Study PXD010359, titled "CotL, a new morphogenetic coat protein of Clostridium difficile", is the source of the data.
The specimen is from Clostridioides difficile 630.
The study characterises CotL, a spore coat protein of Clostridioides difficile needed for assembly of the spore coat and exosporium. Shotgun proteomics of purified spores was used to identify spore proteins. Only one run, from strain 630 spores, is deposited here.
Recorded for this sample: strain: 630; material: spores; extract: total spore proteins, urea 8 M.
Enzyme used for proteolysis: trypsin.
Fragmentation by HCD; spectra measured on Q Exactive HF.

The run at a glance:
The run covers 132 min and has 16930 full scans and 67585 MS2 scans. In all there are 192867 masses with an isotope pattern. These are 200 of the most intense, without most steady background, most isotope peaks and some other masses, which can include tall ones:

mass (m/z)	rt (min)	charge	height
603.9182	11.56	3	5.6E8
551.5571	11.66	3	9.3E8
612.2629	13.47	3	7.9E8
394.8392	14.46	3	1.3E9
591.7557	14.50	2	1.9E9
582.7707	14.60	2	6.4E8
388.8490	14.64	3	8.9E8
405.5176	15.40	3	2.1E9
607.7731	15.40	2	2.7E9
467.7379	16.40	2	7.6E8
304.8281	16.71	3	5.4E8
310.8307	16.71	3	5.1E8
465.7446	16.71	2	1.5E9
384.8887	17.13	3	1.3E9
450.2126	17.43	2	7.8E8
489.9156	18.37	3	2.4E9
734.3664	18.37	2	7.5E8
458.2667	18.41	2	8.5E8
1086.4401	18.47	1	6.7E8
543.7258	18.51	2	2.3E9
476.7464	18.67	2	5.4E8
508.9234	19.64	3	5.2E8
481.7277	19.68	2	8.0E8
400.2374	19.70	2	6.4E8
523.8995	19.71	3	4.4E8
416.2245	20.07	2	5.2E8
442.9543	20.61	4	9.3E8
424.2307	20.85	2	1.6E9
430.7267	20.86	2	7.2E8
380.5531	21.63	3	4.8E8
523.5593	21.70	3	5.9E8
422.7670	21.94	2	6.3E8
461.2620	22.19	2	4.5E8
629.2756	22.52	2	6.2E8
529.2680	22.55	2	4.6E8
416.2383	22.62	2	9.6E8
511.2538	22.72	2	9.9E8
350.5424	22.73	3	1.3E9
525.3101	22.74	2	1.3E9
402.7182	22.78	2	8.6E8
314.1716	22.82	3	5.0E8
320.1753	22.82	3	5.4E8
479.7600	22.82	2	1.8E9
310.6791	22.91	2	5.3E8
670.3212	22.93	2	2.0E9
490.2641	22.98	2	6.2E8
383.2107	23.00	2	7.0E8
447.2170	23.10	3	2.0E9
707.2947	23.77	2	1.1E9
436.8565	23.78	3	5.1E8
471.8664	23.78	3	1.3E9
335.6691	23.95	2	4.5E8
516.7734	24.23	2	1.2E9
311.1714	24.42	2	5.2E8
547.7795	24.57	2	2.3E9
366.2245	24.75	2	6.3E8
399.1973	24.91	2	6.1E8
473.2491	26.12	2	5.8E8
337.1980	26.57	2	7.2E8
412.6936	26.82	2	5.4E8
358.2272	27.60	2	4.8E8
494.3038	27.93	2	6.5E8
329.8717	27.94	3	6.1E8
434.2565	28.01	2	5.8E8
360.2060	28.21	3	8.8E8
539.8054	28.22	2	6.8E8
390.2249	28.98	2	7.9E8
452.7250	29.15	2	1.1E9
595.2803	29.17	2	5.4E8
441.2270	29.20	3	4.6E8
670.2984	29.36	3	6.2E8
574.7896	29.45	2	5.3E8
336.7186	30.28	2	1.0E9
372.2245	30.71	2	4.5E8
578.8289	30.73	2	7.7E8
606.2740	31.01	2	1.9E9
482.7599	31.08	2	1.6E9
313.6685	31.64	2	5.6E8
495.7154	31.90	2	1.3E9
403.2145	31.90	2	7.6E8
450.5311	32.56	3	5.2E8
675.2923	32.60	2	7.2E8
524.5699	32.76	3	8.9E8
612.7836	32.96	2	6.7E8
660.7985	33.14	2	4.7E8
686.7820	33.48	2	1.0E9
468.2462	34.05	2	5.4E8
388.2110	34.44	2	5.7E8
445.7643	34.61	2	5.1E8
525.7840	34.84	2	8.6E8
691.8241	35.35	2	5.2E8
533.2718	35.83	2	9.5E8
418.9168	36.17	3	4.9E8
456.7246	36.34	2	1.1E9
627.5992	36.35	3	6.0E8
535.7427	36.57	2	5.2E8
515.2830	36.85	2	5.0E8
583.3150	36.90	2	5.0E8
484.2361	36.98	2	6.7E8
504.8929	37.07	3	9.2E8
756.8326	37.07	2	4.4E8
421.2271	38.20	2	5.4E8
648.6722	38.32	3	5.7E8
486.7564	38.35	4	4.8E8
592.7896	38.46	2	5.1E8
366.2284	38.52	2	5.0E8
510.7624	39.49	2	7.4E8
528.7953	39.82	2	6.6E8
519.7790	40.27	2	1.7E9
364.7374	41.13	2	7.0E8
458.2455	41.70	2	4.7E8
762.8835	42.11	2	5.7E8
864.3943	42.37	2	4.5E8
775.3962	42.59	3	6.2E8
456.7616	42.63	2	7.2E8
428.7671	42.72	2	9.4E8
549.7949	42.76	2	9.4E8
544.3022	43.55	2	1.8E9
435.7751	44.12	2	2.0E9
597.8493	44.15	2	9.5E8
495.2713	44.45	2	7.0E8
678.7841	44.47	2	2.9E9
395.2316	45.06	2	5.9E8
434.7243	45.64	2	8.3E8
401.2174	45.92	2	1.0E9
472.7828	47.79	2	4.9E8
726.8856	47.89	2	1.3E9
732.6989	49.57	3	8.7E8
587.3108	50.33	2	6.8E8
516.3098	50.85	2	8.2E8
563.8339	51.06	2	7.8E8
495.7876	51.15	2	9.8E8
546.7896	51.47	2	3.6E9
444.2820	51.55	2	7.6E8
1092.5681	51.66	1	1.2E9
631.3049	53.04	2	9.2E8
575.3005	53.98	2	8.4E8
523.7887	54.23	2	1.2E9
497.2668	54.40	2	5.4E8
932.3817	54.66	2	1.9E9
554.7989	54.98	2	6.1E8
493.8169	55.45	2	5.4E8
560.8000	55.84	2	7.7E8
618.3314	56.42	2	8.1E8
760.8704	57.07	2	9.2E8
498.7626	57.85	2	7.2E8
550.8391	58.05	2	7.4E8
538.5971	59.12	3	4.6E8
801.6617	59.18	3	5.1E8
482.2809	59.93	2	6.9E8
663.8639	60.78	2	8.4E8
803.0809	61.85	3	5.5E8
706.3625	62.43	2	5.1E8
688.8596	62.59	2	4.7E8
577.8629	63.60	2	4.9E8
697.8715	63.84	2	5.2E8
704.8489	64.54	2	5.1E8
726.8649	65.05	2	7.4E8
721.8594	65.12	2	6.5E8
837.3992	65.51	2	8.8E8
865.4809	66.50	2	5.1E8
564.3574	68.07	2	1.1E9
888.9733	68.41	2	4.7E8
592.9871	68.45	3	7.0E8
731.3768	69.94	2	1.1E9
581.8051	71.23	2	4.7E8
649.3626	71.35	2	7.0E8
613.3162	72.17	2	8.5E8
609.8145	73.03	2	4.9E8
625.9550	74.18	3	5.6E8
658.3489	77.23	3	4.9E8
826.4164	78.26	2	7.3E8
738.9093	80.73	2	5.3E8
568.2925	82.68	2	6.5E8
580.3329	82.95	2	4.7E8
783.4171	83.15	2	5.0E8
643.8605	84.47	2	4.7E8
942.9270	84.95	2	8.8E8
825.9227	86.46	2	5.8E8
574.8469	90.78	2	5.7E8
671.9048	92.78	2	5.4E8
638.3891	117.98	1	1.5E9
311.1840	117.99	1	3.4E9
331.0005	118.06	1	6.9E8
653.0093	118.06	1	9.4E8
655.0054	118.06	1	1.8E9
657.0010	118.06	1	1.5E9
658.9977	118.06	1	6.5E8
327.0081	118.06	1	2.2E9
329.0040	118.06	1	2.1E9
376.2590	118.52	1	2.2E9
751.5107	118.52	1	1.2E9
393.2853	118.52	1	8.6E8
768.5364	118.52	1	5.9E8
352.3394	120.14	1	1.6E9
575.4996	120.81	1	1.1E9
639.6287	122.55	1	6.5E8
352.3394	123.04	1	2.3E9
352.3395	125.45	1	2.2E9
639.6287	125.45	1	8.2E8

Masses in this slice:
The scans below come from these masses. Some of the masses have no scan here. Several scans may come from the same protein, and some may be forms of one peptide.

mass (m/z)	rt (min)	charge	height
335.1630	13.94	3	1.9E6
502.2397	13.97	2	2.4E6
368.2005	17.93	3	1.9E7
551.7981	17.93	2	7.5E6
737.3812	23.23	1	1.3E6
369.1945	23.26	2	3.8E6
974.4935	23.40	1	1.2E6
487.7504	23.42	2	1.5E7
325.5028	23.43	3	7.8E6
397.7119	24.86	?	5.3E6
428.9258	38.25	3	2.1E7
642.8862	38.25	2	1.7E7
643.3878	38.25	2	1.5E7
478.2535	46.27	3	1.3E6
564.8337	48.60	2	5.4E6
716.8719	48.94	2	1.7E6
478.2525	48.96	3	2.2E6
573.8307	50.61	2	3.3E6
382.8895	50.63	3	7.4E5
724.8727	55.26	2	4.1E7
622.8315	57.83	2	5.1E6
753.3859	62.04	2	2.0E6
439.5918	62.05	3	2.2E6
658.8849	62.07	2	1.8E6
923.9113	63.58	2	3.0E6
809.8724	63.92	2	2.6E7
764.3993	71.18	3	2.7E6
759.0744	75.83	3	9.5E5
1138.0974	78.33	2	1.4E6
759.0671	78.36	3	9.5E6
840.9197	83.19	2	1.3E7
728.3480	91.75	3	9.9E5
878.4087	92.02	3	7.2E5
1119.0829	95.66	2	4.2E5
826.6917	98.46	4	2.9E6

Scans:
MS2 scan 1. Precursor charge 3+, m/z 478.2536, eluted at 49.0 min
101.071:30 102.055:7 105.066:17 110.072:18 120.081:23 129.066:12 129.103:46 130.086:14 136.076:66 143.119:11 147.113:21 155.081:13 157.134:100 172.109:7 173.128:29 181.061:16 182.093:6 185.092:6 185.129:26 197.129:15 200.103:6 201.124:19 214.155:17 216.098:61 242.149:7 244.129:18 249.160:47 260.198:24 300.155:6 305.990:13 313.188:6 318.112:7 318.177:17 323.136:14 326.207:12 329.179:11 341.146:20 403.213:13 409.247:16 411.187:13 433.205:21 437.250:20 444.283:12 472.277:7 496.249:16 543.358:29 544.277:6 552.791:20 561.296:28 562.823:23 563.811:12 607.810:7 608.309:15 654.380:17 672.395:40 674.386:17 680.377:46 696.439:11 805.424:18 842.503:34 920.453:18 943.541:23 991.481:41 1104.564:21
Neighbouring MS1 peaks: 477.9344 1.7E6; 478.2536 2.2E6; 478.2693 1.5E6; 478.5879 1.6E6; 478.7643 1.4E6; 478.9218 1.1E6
Fragment ions: 147.113 -> y1 | 318.177 -> y3 | 433.205 -> y4 | 561.296 -> y5 | 674.386 -> y6 | 805.424 -> y7 | 403.213 -> y7++ | 920.453 -> y8 | 991.481 -> y9 | 496.249 -> y9++ | 1104.564 -> y10 | 552.791 -> y10++ | 201.124 -> b2 | 329.179 -> b3 | 129.103 -> y1-H2O | 130.086 -> y1-NH3 | 244.129 -> y2-NH3 | 544.277 -> y5-NH3 | 607.810 -> y11-H2O++ | 608.309 -> y11-NH3++ | 173.128 -> a2 | 300.155 -> internal-IAD | 313.188 -> internal-QIA | 318.112 -> internal-ADM | 101.071 -> imm(Q)
Suggested sequence: LSQIADMIKDGNK (near certain)

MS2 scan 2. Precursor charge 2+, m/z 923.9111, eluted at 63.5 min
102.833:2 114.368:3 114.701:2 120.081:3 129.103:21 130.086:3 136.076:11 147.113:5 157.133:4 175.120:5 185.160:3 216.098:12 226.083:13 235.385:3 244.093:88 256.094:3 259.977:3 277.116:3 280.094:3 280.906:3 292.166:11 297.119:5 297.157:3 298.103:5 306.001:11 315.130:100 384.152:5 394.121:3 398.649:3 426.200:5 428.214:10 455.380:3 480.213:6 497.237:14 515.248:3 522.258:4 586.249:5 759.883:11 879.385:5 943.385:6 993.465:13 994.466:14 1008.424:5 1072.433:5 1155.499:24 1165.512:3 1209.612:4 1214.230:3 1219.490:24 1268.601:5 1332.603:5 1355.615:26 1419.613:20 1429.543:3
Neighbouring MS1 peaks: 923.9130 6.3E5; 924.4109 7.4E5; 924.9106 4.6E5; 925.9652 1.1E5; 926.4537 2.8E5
Fragment ions: 147.113 -> y1 | 943.385 -> y7 | 1072.433 -> y8 | 1219.490 -> y9 | 1419.613 -> y11 | 244.093 -> b2 | 315.130 -> b3 | 428.214 -> b4 | 515.248 -> b5 | 129.103 -> y1-H2O | 130.086 -> y1-NH3 | 522.258 -> y4-CH4SO | 879.385 -> y7-CH4SO | 1008.424 -> y8-CH4SO | 1155.499 -> y9-CH4SO | 1355.615 -> y11-CH4SO | 226.083 -> b2-H2O | 297.119 -> b3-H2O | 298.103 -> b3-NH3 | 497.237 -> b5-H2O | 216.098 -> a2 | 120.081 -> imm(F) | 136.076 -> imm(Y)
Suggested sequence: NEAISIFENNEM(+15.99)YEK (near certain)

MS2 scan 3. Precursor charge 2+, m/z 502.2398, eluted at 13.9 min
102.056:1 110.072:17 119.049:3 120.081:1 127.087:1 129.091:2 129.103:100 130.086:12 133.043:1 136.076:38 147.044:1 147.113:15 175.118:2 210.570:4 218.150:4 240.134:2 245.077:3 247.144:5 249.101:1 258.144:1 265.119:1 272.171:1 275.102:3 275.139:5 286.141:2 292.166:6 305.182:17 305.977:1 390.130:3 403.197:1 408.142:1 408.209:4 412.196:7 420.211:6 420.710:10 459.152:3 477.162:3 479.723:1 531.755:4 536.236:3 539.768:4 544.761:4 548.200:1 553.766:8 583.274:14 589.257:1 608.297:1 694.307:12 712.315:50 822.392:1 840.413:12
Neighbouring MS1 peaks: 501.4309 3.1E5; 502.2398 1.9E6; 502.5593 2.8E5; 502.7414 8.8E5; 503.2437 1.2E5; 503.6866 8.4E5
Fragment ions: 147.113 -> y1 | 218.150 -> y2 | 305.182 -> y3 | 420.211 -> y4 | 583.274 -> y5 | 712.315 -> y6 | 840.413 -> y7 | 420.710 -> y7++ | 292.166 -> b2 | 129.103 -> y1-H2O | 130.086 -> y1-NH3 | 694.307 -> y6-H2O | 412.196 -> y7-NH3++ | 275.139 -> b2-NH3 | 403.197 -> b3-H2O | 240.134 -> internal-KE-H2O | 258.144 -> internal-KE | 390.130 -> internal-EYD-H2O | 408.142 -> internal-EYD | 536.236 -> internal-KEYD | 102.056 -> imm(E) | 136.076 -> imm(Y)
Suggested sequence: YKEYDSAK (near certain)

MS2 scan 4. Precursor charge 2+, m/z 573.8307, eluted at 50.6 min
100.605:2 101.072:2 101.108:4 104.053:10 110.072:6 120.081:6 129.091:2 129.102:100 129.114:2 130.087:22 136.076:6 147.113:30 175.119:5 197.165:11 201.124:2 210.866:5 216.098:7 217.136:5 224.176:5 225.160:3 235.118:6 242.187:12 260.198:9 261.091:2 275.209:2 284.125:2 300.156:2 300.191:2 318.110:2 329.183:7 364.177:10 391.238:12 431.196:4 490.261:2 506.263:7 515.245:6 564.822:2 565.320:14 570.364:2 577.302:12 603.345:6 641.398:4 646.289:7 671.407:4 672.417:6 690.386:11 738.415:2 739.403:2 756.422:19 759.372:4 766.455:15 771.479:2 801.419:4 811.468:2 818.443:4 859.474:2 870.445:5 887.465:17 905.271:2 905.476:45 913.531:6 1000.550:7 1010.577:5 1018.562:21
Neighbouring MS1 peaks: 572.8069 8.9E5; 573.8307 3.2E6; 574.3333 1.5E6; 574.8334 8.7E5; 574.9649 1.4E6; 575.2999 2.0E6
Fragment ions: 147.113 -> y1 | 260.198 -> y2 | 391.238 -> y3 | 506.263 -> y4 | 577.302 -> y5 | 690.386 -> y6 | 818.443 -> y7 | 905.476 -> y8 | 1018.562 -> y9 | 242.187 -> b2 | 570.364 -> b5 | 641.398 -> b6 | 756.422 -> b7 | 887.465 -> b8 | 1000.550 -> b9 | 129.102 -> y1-H2O | 130.087 -> y1-NH3 | 801.419 -> y7-NH3 | 224.176 -> b2-H2O | 225.160 -> b2-NH3 | 738.415 -> b7-H2O | 739.403 -> b7-NH3 | 870.445 -> b8-NH3 | 101.108 -> a1 | 859.474 -> a8 | 564.822 -> precursor-H2O++ | 565.320 -> precursor-NH3++ | 201.124 -> internal-LS | 216.098 -> internal-SQ | 300.156 -> internal-IAD | 318.110 -> internal-ADM | 329.183 -> internal-LSQ | 431.196 -> internal-IADM | 101.072 -> imm(Q) | 104.053 -> imm(M)
Suggested sequence: KLSQIADMIK (near certain)

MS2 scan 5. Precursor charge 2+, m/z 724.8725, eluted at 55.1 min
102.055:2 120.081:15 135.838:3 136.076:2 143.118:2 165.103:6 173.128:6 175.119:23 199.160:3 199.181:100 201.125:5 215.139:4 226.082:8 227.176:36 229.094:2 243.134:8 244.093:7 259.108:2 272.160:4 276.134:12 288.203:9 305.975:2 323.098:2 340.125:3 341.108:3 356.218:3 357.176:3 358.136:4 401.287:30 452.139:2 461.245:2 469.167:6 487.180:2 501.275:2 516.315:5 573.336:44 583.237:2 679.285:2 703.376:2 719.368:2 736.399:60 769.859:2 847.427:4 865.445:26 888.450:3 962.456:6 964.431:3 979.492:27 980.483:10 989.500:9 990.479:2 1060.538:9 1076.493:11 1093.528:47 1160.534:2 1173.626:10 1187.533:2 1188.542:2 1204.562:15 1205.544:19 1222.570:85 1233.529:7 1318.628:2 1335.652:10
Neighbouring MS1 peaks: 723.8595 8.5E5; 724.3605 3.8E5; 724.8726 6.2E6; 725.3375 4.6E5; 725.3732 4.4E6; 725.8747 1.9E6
Fragment ions: 175.119 -> y1 | 288.203 -> y2 | 401.287 -> y3 | 516.315 -> y4 | 573.336 -> y5 | 736.399 -> y6 | 865.445 -> y7 | 979.492 -> y8 | 1093.528 -> y9 | 1222.570 -> y10 | 1335.652 -> y11 | 227.176 -> b2 | 356.218 -> b3 | 719.368 -> y6-NH3 | 847.427 -> y7-H2O | 962.456 -> y8-NH3 | 1076.493 -> y9-NH3 | 1204.562 -> y10-H2O | 1205.544 -> y10-NH3 | 1318.628 -> y11-NH3 | 199.181 -> a2 | 215.139 -> internal-IE-CO | 226.082 -> internal-EN-H2O | 229.094 -> internal-NN | 243.134 -> internal-IE | 244.093 -> internal-EN | 340.125 -> internal-ENN-H2O | 357.176 -> internal-IEN | 358.136 -> internal-ENN | 487.180 -> internal-ENNE | 102.055 -> imm(E) | 136.076 -> imm(Y)
Suggested sequence: IIENNEYGDIIR (near certain)

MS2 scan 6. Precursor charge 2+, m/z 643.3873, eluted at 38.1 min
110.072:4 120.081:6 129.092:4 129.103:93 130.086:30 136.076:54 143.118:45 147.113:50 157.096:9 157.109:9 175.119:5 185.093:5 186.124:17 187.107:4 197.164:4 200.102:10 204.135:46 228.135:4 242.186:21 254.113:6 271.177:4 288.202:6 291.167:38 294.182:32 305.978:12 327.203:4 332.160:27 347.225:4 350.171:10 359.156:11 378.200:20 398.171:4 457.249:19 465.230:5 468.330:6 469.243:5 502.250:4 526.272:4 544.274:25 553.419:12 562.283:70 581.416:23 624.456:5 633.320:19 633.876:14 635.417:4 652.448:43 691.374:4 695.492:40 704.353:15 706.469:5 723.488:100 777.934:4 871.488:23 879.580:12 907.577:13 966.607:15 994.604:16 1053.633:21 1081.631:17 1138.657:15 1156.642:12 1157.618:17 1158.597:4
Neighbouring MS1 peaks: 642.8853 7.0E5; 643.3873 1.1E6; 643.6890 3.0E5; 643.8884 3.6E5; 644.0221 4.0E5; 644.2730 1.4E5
Fragment ions: 147.113 -> y1 | 204.135 -> y2 | 291.167 -> y3 | 378.200 -> y4 | 465.230 -> y5 | 562.283 -> y6 | 633.320 -> y7 | 704.353 -> y8 | 468.330 -> b4 | 581.416 -> b5 | 652.448 -> b6 | 723.488 -> b7 | 907.577 -> b9 | 994.604 -> b10 | 1081.631 -> b11 | 1138.657 -> b12 | 129.103 -> y1-H2O | 130.086 -> y1-NH3 | 186.124 -> y2-H2O | 187.107 -> y2-NH3 | 544.274 -> y6-H2O | 457.249 -> y10-NH3++ | 635.417 -> b6-NH3 | 706.469 -> b7-NH3 | 553.419 -> a5 | 624.456 -> a6 | 695.492 -> a7 | 879.580 -> a9 | 966.607 -> a10 | 633.876 -> precursor-H2O++ | 157.096 -> internal-PS-CO | 185.093 -> internal-PS | 359.156 -> internal-PSSS
Suggested sequence: RVVLIAAPSSSGK isolated at M+1 (near certain)

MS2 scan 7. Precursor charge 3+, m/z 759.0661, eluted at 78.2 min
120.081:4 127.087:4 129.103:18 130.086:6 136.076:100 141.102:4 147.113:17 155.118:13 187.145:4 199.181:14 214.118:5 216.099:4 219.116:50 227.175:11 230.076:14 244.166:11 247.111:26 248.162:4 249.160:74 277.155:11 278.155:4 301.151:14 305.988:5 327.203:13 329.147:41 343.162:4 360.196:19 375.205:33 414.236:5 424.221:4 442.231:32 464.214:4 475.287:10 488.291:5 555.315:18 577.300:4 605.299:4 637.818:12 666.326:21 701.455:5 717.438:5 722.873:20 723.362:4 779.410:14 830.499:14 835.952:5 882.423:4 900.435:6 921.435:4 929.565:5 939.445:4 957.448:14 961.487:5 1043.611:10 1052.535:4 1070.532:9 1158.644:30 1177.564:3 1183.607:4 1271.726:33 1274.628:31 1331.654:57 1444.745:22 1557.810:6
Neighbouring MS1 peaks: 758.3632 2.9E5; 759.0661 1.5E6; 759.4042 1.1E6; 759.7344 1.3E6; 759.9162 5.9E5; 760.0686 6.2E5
Fragment ions: 147.113 -> y1 | 278.155 -> y2 | 375.205 -> y3 | 488.291 -> y4 | 717.438 -> y6 | 961.487 -> y8 | 1177.564 -> y10 | 1274.628 -> y11 | 637.818 -> y11++ | 1331.654 -> y12 | 666.326 -> y12++ | 1444.745 -> y13 | 722.873 -> y13++ | 1557.810 -> y14 | 779.410 -> y14++ | 835.952 -> y15++ | 277.155 -> b2 | 605.299 -> b6 | 129.103 -> y1-H2O | 130.086 -> y1-NH3 | 249.160 -> a2 | 577.300 -> a6 | 199.181 -> internal-II-CO | 214.118 -> internal-GGV | 227.175 -> internal-II | 230.076 -> internal-N(+0.98)GG | 327.203 -> internal-GGVI | 329.147 -> internal-N(+0.98)GGV | 136.076 -> imm(Y)
Suggested sequence: LYN(+0.98)GGVIILGPSEEDKTLPMK (very likely)

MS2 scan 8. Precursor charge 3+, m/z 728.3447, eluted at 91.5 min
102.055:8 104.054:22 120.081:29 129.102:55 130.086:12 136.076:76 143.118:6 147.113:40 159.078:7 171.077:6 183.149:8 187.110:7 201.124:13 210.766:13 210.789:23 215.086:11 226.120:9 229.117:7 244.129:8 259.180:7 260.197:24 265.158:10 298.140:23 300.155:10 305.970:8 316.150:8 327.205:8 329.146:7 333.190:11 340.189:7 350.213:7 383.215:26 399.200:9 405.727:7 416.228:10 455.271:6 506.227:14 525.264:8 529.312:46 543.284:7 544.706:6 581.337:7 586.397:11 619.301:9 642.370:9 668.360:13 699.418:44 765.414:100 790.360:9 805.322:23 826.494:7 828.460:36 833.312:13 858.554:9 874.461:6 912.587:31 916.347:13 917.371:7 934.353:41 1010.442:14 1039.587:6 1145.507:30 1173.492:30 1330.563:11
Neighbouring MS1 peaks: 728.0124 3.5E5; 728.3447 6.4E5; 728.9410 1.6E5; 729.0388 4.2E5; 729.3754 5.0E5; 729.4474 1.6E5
Fragment ions: 147.113 -> y1 | 260.197 -> y2 | 581.337 -> y5 | 668.360 -> y6 | 765.414 -> y7 | 383.215 -> y7++ | 506.227 -> b4 | 790.360 -> b6 | 1010.442 -> b8 | 1173.492 -> b9 | 129.102 -> y1-H2O | 130.086 -> y1-NH3 | 1145.507 -> a9 | 104.054 -> imm(M) | 120.081 -> imm(F) | 136.076 -> imm(Y)
Suggested sequence: NYIDHFYGYMLPSTGYIK isolated at M+1 (very likely)

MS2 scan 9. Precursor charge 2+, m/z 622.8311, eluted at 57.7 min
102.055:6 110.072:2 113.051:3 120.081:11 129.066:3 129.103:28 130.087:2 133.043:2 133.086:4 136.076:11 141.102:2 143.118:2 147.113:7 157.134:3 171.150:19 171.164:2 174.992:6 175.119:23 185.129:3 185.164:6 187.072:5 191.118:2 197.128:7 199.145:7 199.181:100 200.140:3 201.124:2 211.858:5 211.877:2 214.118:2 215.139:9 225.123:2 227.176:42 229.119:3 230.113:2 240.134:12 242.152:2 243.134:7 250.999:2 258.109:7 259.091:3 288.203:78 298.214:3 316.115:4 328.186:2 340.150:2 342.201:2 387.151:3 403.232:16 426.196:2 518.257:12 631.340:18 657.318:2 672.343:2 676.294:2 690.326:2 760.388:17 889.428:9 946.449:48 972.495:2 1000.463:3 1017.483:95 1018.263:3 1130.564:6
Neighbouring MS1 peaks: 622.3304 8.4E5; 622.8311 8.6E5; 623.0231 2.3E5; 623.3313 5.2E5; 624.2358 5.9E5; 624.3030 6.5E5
Fragment ions: 175.119 -> y1 | 288.203 -> y2 | 403.232 -> y3 | 518.257 -> y4 | 631.340 -> y5 | 760.388 -> y6 | 889.428 -> y7 | 946.449 -> y8 | 1017.483 -> y9 | 1130.564 -> y10 | 227.176 -> b2 | 298.214 -> b3 | 1000.463 -> y9-NH3 | 199.181 -> a2 | 129.066 -> internal-AG | 157.134 -> internal-LA-CO | 185.129 -> internal-LA | 187.072 -> internal-GE | 201.124 -> internal-ID-CO | 215.139 -> internal-EI-CO | 225.123 -> internal-EI-H2O | 229.119 -> internal-ID | 242.152 -> internal-LAG | 243.134 -> internal-EI | 258.109 -> internal-AGE | 259.091 -> internal-EE | 316.115 -> internal-GEE | 387.151 -> internal-AGEE | 102.055 -> imm(E)
Suggested sequence: LLAGEEIDDIR isolated at M+1 (near certain)

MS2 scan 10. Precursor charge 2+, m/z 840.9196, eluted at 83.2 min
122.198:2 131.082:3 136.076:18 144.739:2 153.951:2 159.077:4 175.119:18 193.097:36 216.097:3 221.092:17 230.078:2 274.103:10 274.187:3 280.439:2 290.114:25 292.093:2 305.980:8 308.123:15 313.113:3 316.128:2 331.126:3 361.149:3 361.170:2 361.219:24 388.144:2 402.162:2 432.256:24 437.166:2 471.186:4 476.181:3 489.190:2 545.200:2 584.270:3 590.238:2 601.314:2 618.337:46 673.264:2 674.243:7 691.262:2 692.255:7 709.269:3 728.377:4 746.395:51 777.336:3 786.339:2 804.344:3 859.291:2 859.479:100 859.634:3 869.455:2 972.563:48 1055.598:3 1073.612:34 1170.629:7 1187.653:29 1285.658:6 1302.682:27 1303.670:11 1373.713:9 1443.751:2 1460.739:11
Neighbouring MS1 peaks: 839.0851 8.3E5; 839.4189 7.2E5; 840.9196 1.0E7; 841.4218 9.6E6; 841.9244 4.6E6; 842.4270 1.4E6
Fragment ions: 175.119 -> y1 | 274.187 -> y2 | 361.219 -> y3 | 432.256 -> y4 | 618.337 -> y5 | 746.395 -> y6 | 859.479 -> y7 | 972.563 -> y8 | 1073.612 -> y9 | 1187.653 -> y10 | 1302.682 -> y11 | 1373.713 -> y12 | 1460.739 -> y13 | 221.092 -> b2 | 308.123 -> b3 | 601.314 -> y5-NH3 | 728.377 -> y6-H2O | 1055.598 -> y9-H2O | 1170.629 -> y10-NH3 | 1285.658 -> y11-NH3 | 290.114 -> b3-H2O | 361.149 -> b4-H2O | 476.181 -> b5-H2O | 691.262 -> b7-H2O | 692.255 -> b7-NH3 | 804.344 -> b8-H2O | 193.097 -> a2 | 131.082 -> internal-SA-CO | 159.077 -> internal-SA | 216.097 -> internal-NT | 230.078 -> internal-DN | 274.103 -> internal-SAD | 313.113 -> internal-DNT-H2O | 331.126 -> internal-DNT | 388.144 -> internal-SADN | 402.162 -> internal-ADNT | 437.166 -> internal-YSAD | 136.076 -> imm(Y)
Suggested sequence: GYSADNTILQWASVR (near certain)

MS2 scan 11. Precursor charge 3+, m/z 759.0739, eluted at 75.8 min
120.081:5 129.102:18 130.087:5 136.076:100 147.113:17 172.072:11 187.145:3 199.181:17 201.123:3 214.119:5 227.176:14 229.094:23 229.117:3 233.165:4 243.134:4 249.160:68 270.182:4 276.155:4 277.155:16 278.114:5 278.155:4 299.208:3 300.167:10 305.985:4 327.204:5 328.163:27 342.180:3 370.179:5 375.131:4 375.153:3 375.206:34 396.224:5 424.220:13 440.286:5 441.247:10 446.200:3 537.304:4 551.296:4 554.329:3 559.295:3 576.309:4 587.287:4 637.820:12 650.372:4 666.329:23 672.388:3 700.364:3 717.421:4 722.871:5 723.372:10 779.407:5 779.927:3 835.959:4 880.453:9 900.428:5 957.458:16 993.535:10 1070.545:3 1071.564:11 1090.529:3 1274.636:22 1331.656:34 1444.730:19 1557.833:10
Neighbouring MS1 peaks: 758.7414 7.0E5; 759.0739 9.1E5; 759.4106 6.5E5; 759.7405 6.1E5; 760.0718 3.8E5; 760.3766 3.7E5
Fragment ions: 147.113 -> y1 | 278.155 -> y2 | 375.206 -> y3 | 717.421 -> y6 | 1090.529 -> y9 | 1274.636 -> y11 | 637.820 -> y11++ | 1331.656 -> y12 | 666.329 -> y12++ | 1444.730 -> y13 | 722.871 -> y13++ | 1557.833 -> y14 | 779.407 -> y14++ | 835.959 -> y15++ | 277.155 -> b2 | 129.102 -> y1-H2O | 130.087 -> y1-NH3 | 587.287 -> b6-NH3 | 700.364 -> b7-NH3 | 249.160 -> a2 | 172.072 -> internal-NG | 199.181 -> internal-II-CO | 214.119 -> internal-GGV | 227.176 -> internal-II | 229.094 -> internal-NGG | 270.182 -> internal-GVI | 278.114 -> internal-YN | 327.204 -> internal-GGVI | 328.163 -> internal-NGGV | 440.286 -> internal-KTLP | 136.076 -> imm(Y) | 723.372 -> y13++ isotope
Suggested sequence: LYNGGVIILGPSEEDKTLPMK isolated at M+1 (very likely); or LYN(+0.98)GGVIILGPSEEDKTLPMK (long shot)

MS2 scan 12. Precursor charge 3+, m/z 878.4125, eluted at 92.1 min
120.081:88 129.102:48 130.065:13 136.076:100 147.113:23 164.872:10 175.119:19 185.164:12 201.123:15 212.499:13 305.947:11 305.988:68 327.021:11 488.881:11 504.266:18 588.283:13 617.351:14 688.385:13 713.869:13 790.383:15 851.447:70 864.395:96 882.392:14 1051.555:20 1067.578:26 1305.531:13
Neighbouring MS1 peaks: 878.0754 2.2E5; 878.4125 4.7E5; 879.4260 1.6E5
Fragment ions: 147.113 -> y1 | 504.266 -> y4 | 617.351 -> y5 | 688.385 -> y6 | 851.447 -> y7 | 1051.555 -> y9 | 1305.531 -> b11 | 129.102 -> y1-H2O | 882.392 -> b15-H2O++ | 201.123 -> internal-SI | 120.081 -> imm(F) | 136.076 -> imm(Y)
Suggested sequence: HTPLDEYGNYDFESIYAIDLEK isolated at M+1 (very likely)

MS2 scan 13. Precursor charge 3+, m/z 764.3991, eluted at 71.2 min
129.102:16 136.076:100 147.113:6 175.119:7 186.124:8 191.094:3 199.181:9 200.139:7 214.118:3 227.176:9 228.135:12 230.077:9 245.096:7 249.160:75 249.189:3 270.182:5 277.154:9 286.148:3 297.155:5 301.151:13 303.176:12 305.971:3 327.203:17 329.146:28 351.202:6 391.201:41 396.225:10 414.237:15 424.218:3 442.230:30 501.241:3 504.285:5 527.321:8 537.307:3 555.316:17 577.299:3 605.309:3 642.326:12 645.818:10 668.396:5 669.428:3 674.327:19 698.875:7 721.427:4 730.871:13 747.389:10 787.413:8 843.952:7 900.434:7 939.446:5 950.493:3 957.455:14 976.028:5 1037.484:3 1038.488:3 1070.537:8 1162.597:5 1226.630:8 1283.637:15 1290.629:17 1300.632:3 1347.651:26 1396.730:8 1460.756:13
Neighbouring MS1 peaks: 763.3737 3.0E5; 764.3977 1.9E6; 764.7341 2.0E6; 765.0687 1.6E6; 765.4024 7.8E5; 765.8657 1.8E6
Relative to scan 7, this peptide measures about 16.00 Da heavier. The peaks in common include scan 7's b2 and y1. Shifted by that mass, divided by the ion's charge: that scan's y3 to 391.201, y4 to 504.285, y11 to 1290.629, y11++ to 645.818, y12 to 1347.651.
Fragment ions: 147.113 -> y1 | 391.201 -> y3 | 504.285 -> y4 | 1290.629 -> y11 | 645.818 -> y11++ | 1347.651 -> y12 | 674.327 -> y12++ | 730.871 -> y13++ | 787.413 -> y14++ | 843.952 -> y15++ | 277.154 -> b2 | 129.102 -> y1-H2O | 327.203 -> y3-CH4SO | 669.428 -> y6-CH4SO | 1226.630 -> y11-CH4SO | 642.326 -> y12-CH4SO++ | 1396.730 -> y13-CH4SO | 698.875 -> y13-CH4SO++ | 249.160 -> a2 | 199.181 -> internal-II-CO | 214.118 -> internal-GGV | 227.176 -> internal-II | 230.077 -> internal-N(+0.98)GG | 245.096 -> internal-PM(+15.99) | 270.182 -> internal-GVI | 329.146 -> internal-N(+0.98)GGV | 136.076 -> imm(Y)
Suggested sequence: LYN(+0.98)GGVIILGPSEEDKTLPM(+15.99)K (very likely)

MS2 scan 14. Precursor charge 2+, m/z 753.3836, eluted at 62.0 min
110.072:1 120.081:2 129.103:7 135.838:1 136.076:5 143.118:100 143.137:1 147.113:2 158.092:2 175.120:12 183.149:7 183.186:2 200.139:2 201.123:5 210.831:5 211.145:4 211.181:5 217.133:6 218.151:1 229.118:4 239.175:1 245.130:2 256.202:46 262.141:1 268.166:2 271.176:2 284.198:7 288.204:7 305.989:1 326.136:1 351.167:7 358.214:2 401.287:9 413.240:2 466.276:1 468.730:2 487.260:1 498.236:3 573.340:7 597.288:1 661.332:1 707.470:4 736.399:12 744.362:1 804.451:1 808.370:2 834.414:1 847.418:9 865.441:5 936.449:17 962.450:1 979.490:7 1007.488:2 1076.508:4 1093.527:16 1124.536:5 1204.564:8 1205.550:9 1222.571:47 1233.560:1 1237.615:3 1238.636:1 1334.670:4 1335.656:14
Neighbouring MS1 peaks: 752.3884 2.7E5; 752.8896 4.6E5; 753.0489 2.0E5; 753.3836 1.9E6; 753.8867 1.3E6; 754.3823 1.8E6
Relative to scan 5, the neutral mass is about 57.02 Da heavier. The peaks in common include that scan's y3, y5, y6, y7, y8, y9, y10 and y11. Moved by the same mass: scan 5's b2 to 284.198, b3 to 413.240.
Fragment ions: 175.120 -> y1 | 288.204 -> y2 | 401.287 -> y3 | 573.340 -> y5 | 736.399 -> y6 | 865.441 -> y7 | 979.490 -> y8 | 1093.527 -> y9 | 1222.571 -> y10 | 1335.656 -> y11 | 284.198 -> b2 | 413.240 -> b3 | 158.092 -> y1-NH3 | 271.176 -> y2-NH3 | 962.450 -> y8-NH3 | 1076.508 -> y9-NH3 | 1204.564 -> y10-H2O | 1205.550 -> y10-NH3 | 143.118 -> a1 | 256.202 -> a2 | 201.123 -> internal-DI-CO | 229.118 -> internal-DI | 136.076 -> imm(Y)
Suggested sequence: (+57.02)-IIENNEYGDIIR (very likely)

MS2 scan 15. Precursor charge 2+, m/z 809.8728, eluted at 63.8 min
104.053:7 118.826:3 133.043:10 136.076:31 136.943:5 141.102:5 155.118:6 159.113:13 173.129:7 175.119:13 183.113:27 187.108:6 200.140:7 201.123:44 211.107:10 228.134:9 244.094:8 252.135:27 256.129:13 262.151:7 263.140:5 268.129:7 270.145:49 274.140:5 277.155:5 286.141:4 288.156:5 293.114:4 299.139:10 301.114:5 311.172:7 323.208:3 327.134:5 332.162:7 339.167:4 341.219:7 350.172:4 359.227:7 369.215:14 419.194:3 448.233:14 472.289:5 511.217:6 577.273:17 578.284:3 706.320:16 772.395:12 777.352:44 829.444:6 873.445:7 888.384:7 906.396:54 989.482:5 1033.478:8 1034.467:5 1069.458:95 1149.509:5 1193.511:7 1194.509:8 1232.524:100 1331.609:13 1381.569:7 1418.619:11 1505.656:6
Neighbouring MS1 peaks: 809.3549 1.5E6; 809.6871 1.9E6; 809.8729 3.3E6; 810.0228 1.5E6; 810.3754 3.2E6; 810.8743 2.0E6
Fragment ions: 175.119 -> y1 | 262.151 -> y2 | 448.233 -> y3 | 577.273 -> y4 | 706.320 -> y5 | 777.352 -> y6 | 906.396 -> y7 | 1069.458 -> y8 | 1232.524 -> y9 | 1418.619 -> y11 | 1505.656 -> y12 | 201.123 -> b2 | 288.156 -> b3 | 888.384 -> y7-H2O | 183.113 -> b2-H2O | 270.145 -> b3-H2O | 369.215 -> b4-H2O | 173.129 -> a2 | 159.113 -> internal-SV-CO | 187.108 -> internal-SV | 256.129 -> internal-SSV-H2O | 263.140 -> internal-VY | 274.140 -> internal-SSV | 293.114 -> internal-YE | 299.139 -> internal-YY-CO | 327.134 -> internal-YY | 332.162 -> internal-SVY-H2O | 350.172 -> internal-SVY | 136.076 -> imm(Y)
Suggested sequence: LSSVYYEAEEWSR (near certain)

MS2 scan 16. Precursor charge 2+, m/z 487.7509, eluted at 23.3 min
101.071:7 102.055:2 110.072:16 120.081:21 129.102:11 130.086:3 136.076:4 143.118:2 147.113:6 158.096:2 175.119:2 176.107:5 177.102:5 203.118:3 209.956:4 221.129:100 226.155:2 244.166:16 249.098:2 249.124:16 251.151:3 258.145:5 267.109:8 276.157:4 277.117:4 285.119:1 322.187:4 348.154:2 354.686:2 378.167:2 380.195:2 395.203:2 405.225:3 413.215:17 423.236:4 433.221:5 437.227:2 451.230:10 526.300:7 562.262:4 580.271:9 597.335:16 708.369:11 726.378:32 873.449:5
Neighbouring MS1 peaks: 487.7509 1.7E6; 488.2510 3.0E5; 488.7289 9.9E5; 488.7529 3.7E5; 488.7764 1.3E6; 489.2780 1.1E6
Fragment ions: 147.113 -> y1 | 276.157 -> y2 | 413.215 -> y3 | 526.300 -> y4 | 597.335 -> y5 | 726.378 -> y6 | 873.449 -> y7 | 437.227 -> y7++ | 249.124 -> b2 | 378.167 -> b3 | 129.102 -> y1-H2O | 130.086 -> y1-NH3 | 258.145 -> y2-H2O | 395.203 -> y3-H2O | 708.369 -> y6-H2O | 354.686 -> y6-H2O++ | 221.129 -> a2 | 249.098 -> internal-HE-H2O | 251.151 -> internal-LH | 267.109 -> internal-HE | 277.117 -> internal-FE | 322.187 -> internal-ALH | 348.154 -> internal-FEA | 380.195 -> internal-LHE | 451.230 -> internal-EALH | 102.055 -> imm(E) | 110.072 -> imm(H) | 120.081 -> imm(F)
Suggested sequence: TFEALHEK (near certain)

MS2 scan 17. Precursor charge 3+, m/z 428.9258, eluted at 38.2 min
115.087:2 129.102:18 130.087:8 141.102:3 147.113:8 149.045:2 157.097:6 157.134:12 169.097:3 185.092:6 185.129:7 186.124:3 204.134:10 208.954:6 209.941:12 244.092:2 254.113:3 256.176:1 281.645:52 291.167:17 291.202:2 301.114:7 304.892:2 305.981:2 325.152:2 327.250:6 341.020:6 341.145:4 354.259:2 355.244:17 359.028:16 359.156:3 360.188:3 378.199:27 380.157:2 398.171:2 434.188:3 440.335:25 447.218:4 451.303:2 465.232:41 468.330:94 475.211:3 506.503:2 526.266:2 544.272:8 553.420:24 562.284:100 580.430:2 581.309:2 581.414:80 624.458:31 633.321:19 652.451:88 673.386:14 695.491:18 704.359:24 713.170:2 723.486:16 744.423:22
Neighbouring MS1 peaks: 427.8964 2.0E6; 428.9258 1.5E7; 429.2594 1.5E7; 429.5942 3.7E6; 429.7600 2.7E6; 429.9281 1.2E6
Fragment ions: 147.113 -> y1 | 204.134 -> y2 | 291.167 -> y3 | 378.199 -> y4 | 465.232 -> y5 | 562.284 -> y6 | 281.645 -> y6++ | 633.321 -> y7 | 704.359 -> y8 | 256.176 -> b2 | 355.244 -> b3 | 468.330 -> b4 | 581.414 -> b5 | 652.451 -> b6 | 723.486 -> b7 | 129.102 -> y1-H2O | 130.087 -> y1-NH3 | 186.124 -> y2-H2O | 360.188 -> y4-H2O | 447.218 -> y5-H2O | 544.272 -> y6-H2O | 451.303 -> b4-NH3 | 327.250 -> a3 | 440.335 -> a4 | 553.420 -> a5 | 624.458 -> a6 | 695.491 -> a7 | 141.102 -> internal-AP-CO | 157.097 -> internal-PS-CO | 157.134 -> internal-IA-CO | 169.097 -> internal-AP | 185.092 -> internal-PS | 185.129 -> internal-IA | 359.156 -> internal-PSSS
Suggested sequence: RVVLIAAPSSSGK (near certain)

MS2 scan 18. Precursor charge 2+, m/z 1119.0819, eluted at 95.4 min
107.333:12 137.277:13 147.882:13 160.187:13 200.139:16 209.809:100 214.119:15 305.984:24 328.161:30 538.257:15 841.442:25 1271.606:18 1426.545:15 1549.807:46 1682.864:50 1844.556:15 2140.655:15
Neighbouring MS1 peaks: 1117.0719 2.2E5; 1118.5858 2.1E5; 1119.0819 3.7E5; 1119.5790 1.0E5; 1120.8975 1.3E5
Fragment ions: 841.442 -> y6 | 1271.606 -> y10 | 214.119 -> b2 | 328.161 -> b3 | 538.257 -> b5-NH3
Suggested sequence: VNNLNPISISLDDYFIDRK isolated at M+1 (toss-up)

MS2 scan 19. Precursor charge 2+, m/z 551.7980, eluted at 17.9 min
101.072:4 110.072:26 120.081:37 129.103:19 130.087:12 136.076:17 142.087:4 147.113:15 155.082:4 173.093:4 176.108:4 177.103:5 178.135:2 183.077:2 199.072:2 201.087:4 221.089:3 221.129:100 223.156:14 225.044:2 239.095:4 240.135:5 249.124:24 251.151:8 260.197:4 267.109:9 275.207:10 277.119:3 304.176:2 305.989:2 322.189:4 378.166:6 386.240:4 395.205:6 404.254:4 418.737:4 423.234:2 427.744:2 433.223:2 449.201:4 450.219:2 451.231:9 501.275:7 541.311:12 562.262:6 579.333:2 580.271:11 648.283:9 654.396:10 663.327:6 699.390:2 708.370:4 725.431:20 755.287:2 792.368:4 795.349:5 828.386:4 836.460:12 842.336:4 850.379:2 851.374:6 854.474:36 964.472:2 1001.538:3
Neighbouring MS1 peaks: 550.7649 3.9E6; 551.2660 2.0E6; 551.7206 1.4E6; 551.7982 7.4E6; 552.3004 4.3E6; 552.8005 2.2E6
Against scan 16, the neutral mass is about 128.09 Da heavier. Shared peaks include that scan's b2, b3 and y1. Moved by the same mass: that scan's y2 to 404.254 (y3 here), y3 to 541.311 (y4 here), y4 to 654.396 (y5 here), y5 to 725.431 (y6 here), y6 to 854.474 (y7 here).
Fragment ions: 147.113 -> y1 | 275.207 -> y2 | 404.254 -> y3 | 541.311 -> y4 | 654.396 -> y5 | 725.431 -> y6 | 854.474 -> y7 | 427.744 -> y7++ | 1001.538 -> y8 | 501.275 -> y8++ | 249.124 -> b2 | 378.166 -> b3 | 449.201 -> b4 | 828.386 -> b7 | 129.103 -> y1-H2O | 130.087 -> y1-NH3 | 386.240 -> y3-H2O | 836.460 -> y7-H2O | 418.737 -> y7-H2O++ | 221.129 -> a2 | 173.093 -> internal-EA-CO | 183.077 -> internal-EA-H2O | 201.087 -> internal-EA | 223.156 -> internal-LH-CO | 251.151 -> internal-LH | 267.109 -> internal-HE | 277.119 -> internal-FE | 322.189 -> internal-ALH | 395.205 -> internal-HEK | 451.231 -> internal-EALH | 110.072 -> imm(H) | 120.081 -> imm(F)
Suggested sequence: TFEALHEKK (near certain)

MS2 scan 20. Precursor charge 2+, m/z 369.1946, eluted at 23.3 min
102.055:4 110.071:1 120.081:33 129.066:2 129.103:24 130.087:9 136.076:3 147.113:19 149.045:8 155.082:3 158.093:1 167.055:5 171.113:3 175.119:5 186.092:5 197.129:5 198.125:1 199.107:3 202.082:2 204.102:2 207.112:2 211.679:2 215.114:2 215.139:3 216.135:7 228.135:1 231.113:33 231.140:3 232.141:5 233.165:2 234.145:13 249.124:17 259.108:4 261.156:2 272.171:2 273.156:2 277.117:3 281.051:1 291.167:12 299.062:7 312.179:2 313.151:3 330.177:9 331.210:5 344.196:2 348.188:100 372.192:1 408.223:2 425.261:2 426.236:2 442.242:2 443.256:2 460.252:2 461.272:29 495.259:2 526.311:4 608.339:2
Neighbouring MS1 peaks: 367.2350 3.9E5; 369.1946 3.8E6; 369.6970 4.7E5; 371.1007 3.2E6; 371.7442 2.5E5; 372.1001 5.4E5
Fragment ions: 147.113 -> y1 | 234.145 -> y2 | 291.167 -> y3 | 348.188 -> y4 | 461.272 -> y5 | 231.140 -> y5++ | 608.339 -> y6 | 277.117 -> b2 | 129.103 -> y1-H2O | 130.087 -> y1-NH3 | 216.135 -> y2-H2O | 273.156 -> y3-H2O | 330.177 -> y4-H2O | 259.108 -> b2-H2O | 372.192 -> b3-H2O | 102.055 -> a1 | 249.124 -> a2 | 171.113 -> internal-IG | 202.082 -> internal-GGS | 228.135 -> internal-IGG | 120.081 -> imm(F)
Suggested sequence: EFIGGSK (near certain)

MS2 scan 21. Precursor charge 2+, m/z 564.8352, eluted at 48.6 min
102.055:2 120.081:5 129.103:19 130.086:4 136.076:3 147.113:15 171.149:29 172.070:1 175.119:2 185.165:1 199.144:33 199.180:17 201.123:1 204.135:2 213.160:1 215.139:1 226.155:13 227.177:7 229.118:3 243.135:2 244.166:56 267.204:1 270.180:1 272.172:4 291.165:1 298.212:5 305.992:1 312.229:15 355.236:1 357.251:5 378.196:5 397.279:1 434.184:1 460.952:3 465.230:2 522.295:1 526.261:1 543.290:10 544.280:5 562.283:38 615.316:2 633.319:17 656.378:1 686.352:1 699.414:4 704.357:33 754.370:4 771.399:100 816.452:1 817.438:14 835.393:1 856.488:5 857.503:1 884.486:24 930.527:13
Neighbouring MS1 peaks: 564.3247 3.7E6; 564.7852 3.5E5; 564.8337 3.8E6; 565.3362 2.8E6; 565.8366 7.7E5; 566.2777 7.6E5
Relative to scan 17, this peptide measures about 156.10 Da lighter. The peaks in common include scan 17's y1, y2, y3, y4, y5, y6, y7 and y8. Shifted by that mass: scan 17's b3 to 199.144 (b2 here), b4 to 312.229 (b3 here).
Fragment ions: 147.113 -> y1 | 204.135 -> y2 | 291.165 -> y3 | 378.196 -> y4 | 465.230 -> y5 | 562.283 -> y6 | 633.319 -> y7 | 704.357 -> y8 | 817.438 -> y9 | 930.527 -> y10 | 199.144 -> b2 | 312.229 -> b3 | 129.103 -> y1-H2O | 130.086 -> y1-NH3 | 615.316 -> y7-H2O | 686.352 -> y8-H2O | 171.149 -> a2 | 185.165 -> internal-VL-CO | 199.180 -> internal-LI-CO | 213.160 -> internal-VL | 227.177 -> internal-LI | 298.212 -> internal-LIA | 397.279 -> internal-VLIA
Suggested sequence: VVLIAAPSSSGK (near certain)
Probably mixed in: RGSIEIDIPK [z=2] - 244.166 -> y2 | 357.251 -> y3 | 543.290 -> b5 | 771.399 -> b7 | 884.486 -> b8

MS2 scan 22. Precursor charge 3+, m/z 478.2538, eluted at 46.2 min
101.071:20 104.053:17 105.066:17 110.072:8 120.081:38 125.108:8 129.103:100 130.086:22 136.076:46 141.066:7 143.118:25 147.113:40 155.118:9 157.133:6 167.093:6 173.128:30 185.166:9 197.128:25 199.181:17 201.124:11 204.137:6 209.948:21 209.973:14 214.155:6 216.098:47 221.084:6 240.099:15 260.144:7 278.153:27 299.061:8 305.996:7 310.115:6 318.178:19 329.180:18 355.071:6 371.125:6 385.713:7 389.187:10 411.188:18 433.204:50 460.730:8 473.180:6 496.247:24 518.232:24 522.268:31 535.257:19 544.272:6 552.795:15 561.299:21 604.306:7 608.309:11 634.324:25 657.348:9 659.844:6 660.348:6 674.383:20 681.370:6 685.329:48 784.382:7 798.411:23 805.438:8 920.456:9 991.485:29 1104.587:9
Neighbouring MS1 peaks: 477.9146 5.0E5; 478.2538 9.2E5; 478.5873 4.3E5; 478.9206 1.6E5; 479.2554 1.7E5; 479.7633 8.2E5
The same precursor as scan 1, but 3 min earlier. The peaks in common include scan 1's y5, y6, y7, y8, y9, y9++, y10 and y10++.
Fragment ions: 147.113 -> y1 | 318.178 -> y3 | 433.204 -> y4 | 561.299 -> y5 | 674.383 -> y6 | 805.438 -> y7 | 920.456 -> y8 | 460.730 -> y8++ | 991.485 -> y9 | 496.247 -> y9++ | 1104.587 -> y10 | 552.795 -> y10++ | 660.348 -> y12++ | 201.124 -> b2 | 329.180 -> b3 | 129.103 -> y1-H2O | 130.086 -> y1-NH3 | 544.272 -> y5-NH3 | 657.348 -> y6-NH3 | 608.309 -> y11-NH3++ | 173.128 -> a2 | 101.071 -> imm(Q) | 104.053 -> imm(M)
Suggested sequence: LSQIADMIKDGNK (near certain)

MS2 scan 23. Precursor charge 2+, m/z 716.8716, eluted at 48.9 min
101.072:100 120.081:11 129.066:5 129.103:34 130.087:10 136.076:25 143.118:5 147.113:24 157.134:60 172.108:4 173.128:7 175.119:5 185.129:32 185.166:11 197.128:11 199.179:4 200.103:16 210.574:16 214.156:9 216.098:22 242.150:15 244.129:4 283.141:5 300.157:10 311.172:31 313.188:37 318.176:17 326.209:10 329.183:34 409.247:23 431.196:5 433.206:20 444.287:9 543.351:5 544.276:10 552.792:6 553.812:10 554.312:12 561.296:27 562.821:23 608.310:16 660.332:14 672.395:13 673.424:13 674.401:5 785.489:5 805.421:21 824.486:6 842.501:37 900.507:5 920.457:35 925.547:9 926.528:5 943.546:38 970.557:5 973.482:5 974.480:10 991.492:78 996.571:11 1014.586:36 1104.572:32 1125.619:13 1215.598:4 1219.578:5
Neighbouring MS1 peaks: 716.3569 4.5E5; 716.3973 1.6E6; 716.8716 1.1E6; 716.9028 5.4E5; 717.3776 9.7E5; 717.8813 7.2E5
The same neutral mass as scan 1, at another charge and at about the same time. Recurring here: that scan's y3, y4, y5, y7, y8, y9, y10 and y10++.
Fragment ions: 147.113 -> y1 | 318.176 -> y3 | 433.206 -> y4 | 561.296 -> y5 | 805.421 -> y7 | 920.457 -> y8 | 991.492 -> y9 | 1104.572 -> y10 | 552.792 -> y10++ | 660.332 -> y12++ | 329.183 -> b3 | 129.103 -> y1-H2O | 130.087 -> y1-NH3 | 244.129 -> y2-NH3 | 544.276 -> y5-NH3 | 973.482 -> y9-H2O | 974.480 -> y9-NH3 | 1215.598 -> y11-NH3 | 608.310 -> y11-NH3++ | 311.172 -> b3-H2O | 173.128 -> a2 | 300.157 -> internal-IAD | 313.188 -> internal-QIA | 431.196 -> internal-IADM | 101.072 -> imm(Q)
Suggested sequence: LSQIADMIKDGNK (very likely)

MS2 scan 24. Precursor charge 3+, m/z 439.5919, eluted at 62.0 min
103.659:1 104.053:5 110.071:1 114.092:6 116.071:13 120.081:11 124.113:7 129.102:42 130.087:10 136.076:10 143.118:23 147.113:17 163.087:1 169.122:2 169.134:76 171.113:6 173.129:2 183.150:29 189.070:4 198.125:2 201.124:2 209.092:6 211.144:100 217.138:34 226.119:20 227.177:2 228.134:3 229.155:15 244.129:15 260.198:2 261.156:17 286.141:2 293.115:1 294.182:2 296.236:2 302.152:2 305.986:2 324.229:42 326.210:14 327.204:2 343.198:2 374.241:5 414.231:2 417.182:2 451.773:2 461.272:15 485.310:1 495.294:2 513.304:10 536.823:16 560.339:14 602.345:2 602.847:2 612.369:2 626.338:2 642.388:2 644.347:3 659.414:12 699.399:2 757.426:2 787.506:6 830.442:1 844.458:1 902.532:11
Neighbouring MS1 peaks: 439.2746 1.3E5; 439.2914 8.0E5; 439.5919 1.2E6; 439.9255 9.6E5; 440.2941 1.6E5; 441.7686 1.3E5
Fragment ions: 147.113 -> y1 | 261.156 -> y2 | 374.241 -> y3 | 461.272 -> y4 | 560.339 -> y5 | 659.414 -> y6 | 787.506 -> y7 | 902.532 -> y8 | 451.773 -> y8++ | 536.823 -> y10++ | 602.345 -> y11++ | 302.152 -> b3 | 757.426 -> b7 | 129.102 -> y1-H2O | 130.087 -> y1-NH3 | 244.129 -> y2-NH3 | 642.388 -> y6-NH3 | 217.138 -> a2 | 286.141 -> internal-GID | 343.198 -> internal-DKV | 417.182 -> internal-MGID | 104.053 -> imm(M) | 602.847 -> y11++ isotope
Suggested sequence: LMGIDKVVSLNK (near certain)

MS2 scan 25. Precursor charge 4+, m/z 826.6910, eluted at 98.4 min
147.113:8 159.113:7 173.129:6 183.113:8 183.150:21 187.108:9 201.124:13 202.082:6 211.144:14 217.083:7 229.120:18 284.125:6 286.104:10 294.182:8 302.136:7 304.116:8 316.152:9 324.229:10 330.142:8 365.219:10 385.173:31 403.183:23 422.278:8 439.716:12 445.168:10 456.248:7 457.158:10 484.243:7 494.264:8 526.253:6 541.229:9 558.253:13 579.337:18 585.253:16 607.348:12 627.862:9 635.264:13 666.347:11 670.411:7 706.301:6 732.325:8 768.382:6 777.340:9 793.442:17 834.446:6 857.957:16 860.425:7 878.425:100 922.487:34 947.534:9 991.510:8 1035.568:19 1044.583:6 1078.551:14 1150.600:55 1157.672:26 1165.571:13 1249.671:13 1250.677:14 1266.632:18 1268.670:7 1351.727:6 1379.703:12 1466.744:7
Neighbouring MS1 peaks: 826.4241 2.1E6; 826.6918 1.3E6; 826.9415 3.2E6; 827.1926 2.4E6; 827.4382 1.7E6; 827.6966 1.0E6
Fragment ions: 147.113 -> y1 | 294.182 -> y2 | 422.278 -> y3 | 666.347 -> y5 | 878.425 -> y7 | 439.716 -> y7++ | 991.510 -> y8 | 1078.551 -> y9 | 1165.571 -> y10 | 1266.632 -> y11 | 1379.703 -> y12 | 1268.670 -> y23++ | 229.120 -> b2 | 316.152 -> b3 | 558.253 -> b5 | 768.382 -> b7 | 857.957 -> b16++ | 860.425 -> y7-H2O | 541.229 -> b5-NH3 | 201.124 -> a2 | 324.229 -> internal-PII | 330.142 -> internal-SNQ | 445.168 -> internal-DSNQ | 457.158 -> internal-PDED | 585.253 -> internal-PDEDK | 732.325 -> internal-PDEDKF
Suggested sequence: IDSNQPIILEGIHGLNPILTSSIPDEDKFK (near certain)
Probably mixed in: VSDTVDIESVLEAFK [z=2] - 187.108 -> b2 | 302.136 -> b3 | 365.219 -> y3 | 403.183 -> b4 | 494.264 -> y4 | 607.348 -> y5 | 793.442 -> y7 | 922.487 -> y8 | 1035.568 -> y9 | 1150.600 -> y10 | 1249.671 -> y11

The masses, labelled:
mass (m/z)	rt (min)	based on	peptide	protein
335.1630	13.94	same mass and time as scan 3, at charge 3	YKEYDSAK	Uridine kinase (Q189A1)
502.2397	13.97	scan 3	YKEYDSAK	Uridine kinase (Q189A1)
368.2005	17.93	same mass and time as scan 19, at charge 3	TFEALHEKK	Uridine kinase (Q189A1)
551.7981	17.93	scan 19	TFEALHEKK	Uridine kinase (Q189A1)
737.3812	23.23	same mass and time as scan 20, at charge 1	EFIGGSK	Uridine kinase (Q189A1)
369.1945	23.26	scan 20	EFIGGSK	Uridine kinase (Q189A1)
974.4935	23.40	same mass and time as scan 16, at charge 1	TFEALHEK	Uridine kinase (Q189A1)
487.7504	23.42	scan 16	TFEALHEK	Uridine kinase (Q189A1)
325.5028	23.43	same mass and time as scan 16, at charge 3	TFEALHEK	Uridine kinase (Q189A1)
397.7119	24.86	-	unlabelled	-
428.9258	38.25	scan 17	RVVLIAAPSSSGK	Uridine kinase (Q189A1)
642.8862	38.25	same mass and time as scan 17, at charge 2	RVVLIAAPSSSGK	Uridine kinase (Q189A1)
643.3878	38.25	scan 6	RVVLIAAPSSSGK isolated at M+1	Uridine kinase (Q189A1)
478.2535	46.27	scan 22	LSQIADMIKDGNK	Uridine kinase (Q189A1)
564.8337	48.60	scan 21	VVLIAAPSSSGK	Uridine kinase (Q189A1)
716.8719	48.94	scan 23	LSQIADMIKDGNK	Uridine kinase (Q189A1)
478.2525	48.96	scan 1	LSQIADMIKDGNK	Uridine kinase (Q189A1)
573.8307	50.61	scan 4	KLSQIADMIK	Uridine kinase (Q189A1)
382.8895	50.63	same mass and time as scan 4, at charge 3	KLSQIADMIK	Uridine kinase (Q189A1)
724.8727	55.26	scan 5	IIENNEYGDIIR	Uridine kinase (Q189A1)
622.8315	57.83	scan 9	LLAGEEIDDIR isolated at M+1	Uridine kinase (Q189A1)
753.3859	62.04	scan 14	(+57.02)-IIENNEYGDIIR	Uridine kinase (Q189A1)
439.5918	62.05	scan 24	LMGIDKVVSLNK	Uridine kinase (Q189A1)
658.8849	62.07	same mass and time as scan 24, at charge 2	LMGIDKVVSLNK	Uridine kinase (Q189A1)
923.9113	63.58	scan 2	NEAISIFENNEM(+15.99)YEK	Uridine kinase (Q189A1)
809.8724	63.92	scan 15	LSSVYYEAEEWSR	Uridine kinase (Q189A1)
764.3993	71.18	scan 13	LYN(+0.98)GGVIILGPSEEDKTLPM(+15.99)K	Uridine kinase (Q189A1)
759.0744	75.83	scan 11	LYNGGVIILGPSEEDKTLPMK isolated at M+1	Uridine kinase (Q189A1)
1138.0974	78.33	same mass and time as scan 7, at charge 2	LYN(+0.98)GGVIILGPSEEDKTLPMK	Uridine kinase (Q189A1)
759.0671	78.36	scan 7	LYN(+0.98)GGVIILGPSEEDKTLPMK	Uridine kinase (Q189A1)
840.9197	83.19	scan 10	GYSADNTILQWASVR	Uridine kinase (Q189A1)
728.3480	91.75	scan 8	NYIDHFYGYMLPSTGYIK isolated at M+1	Uridine kinase (Q189A1)
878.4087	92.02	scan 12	HTPLDEYGNYDFESIYAIDLEK isolated at M+1	Uridine kinase (Q189A1)
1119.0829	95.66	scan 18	VNNLNPISISLDDYFIDRK isolated at M+1 (uncertain)	Uridine kinase (Q189A1), if the peptide is right
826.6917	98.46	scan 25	IDSNQPIILEGIHGLNPILTSSIPDEDKFK	Uridine kinase (Q189A1)

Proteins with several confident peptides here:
- Scans 1, 2, 3, 4, 5, 6, 7, 8, 9, 10, 11, 12, 13, 14, 15, 16, 17, 19, 20, 21, 22, 23, 24 and 25: 18 peptides of Uridine kinase (CD630_05570, Q189A1). These scans cover residues 148-162, 168-175, 181-198, 204-224, 231-302, 334-355, 363-373, 390-419, 455-469 and 546-552 of its 555 residues. Scan 18 may belong here too.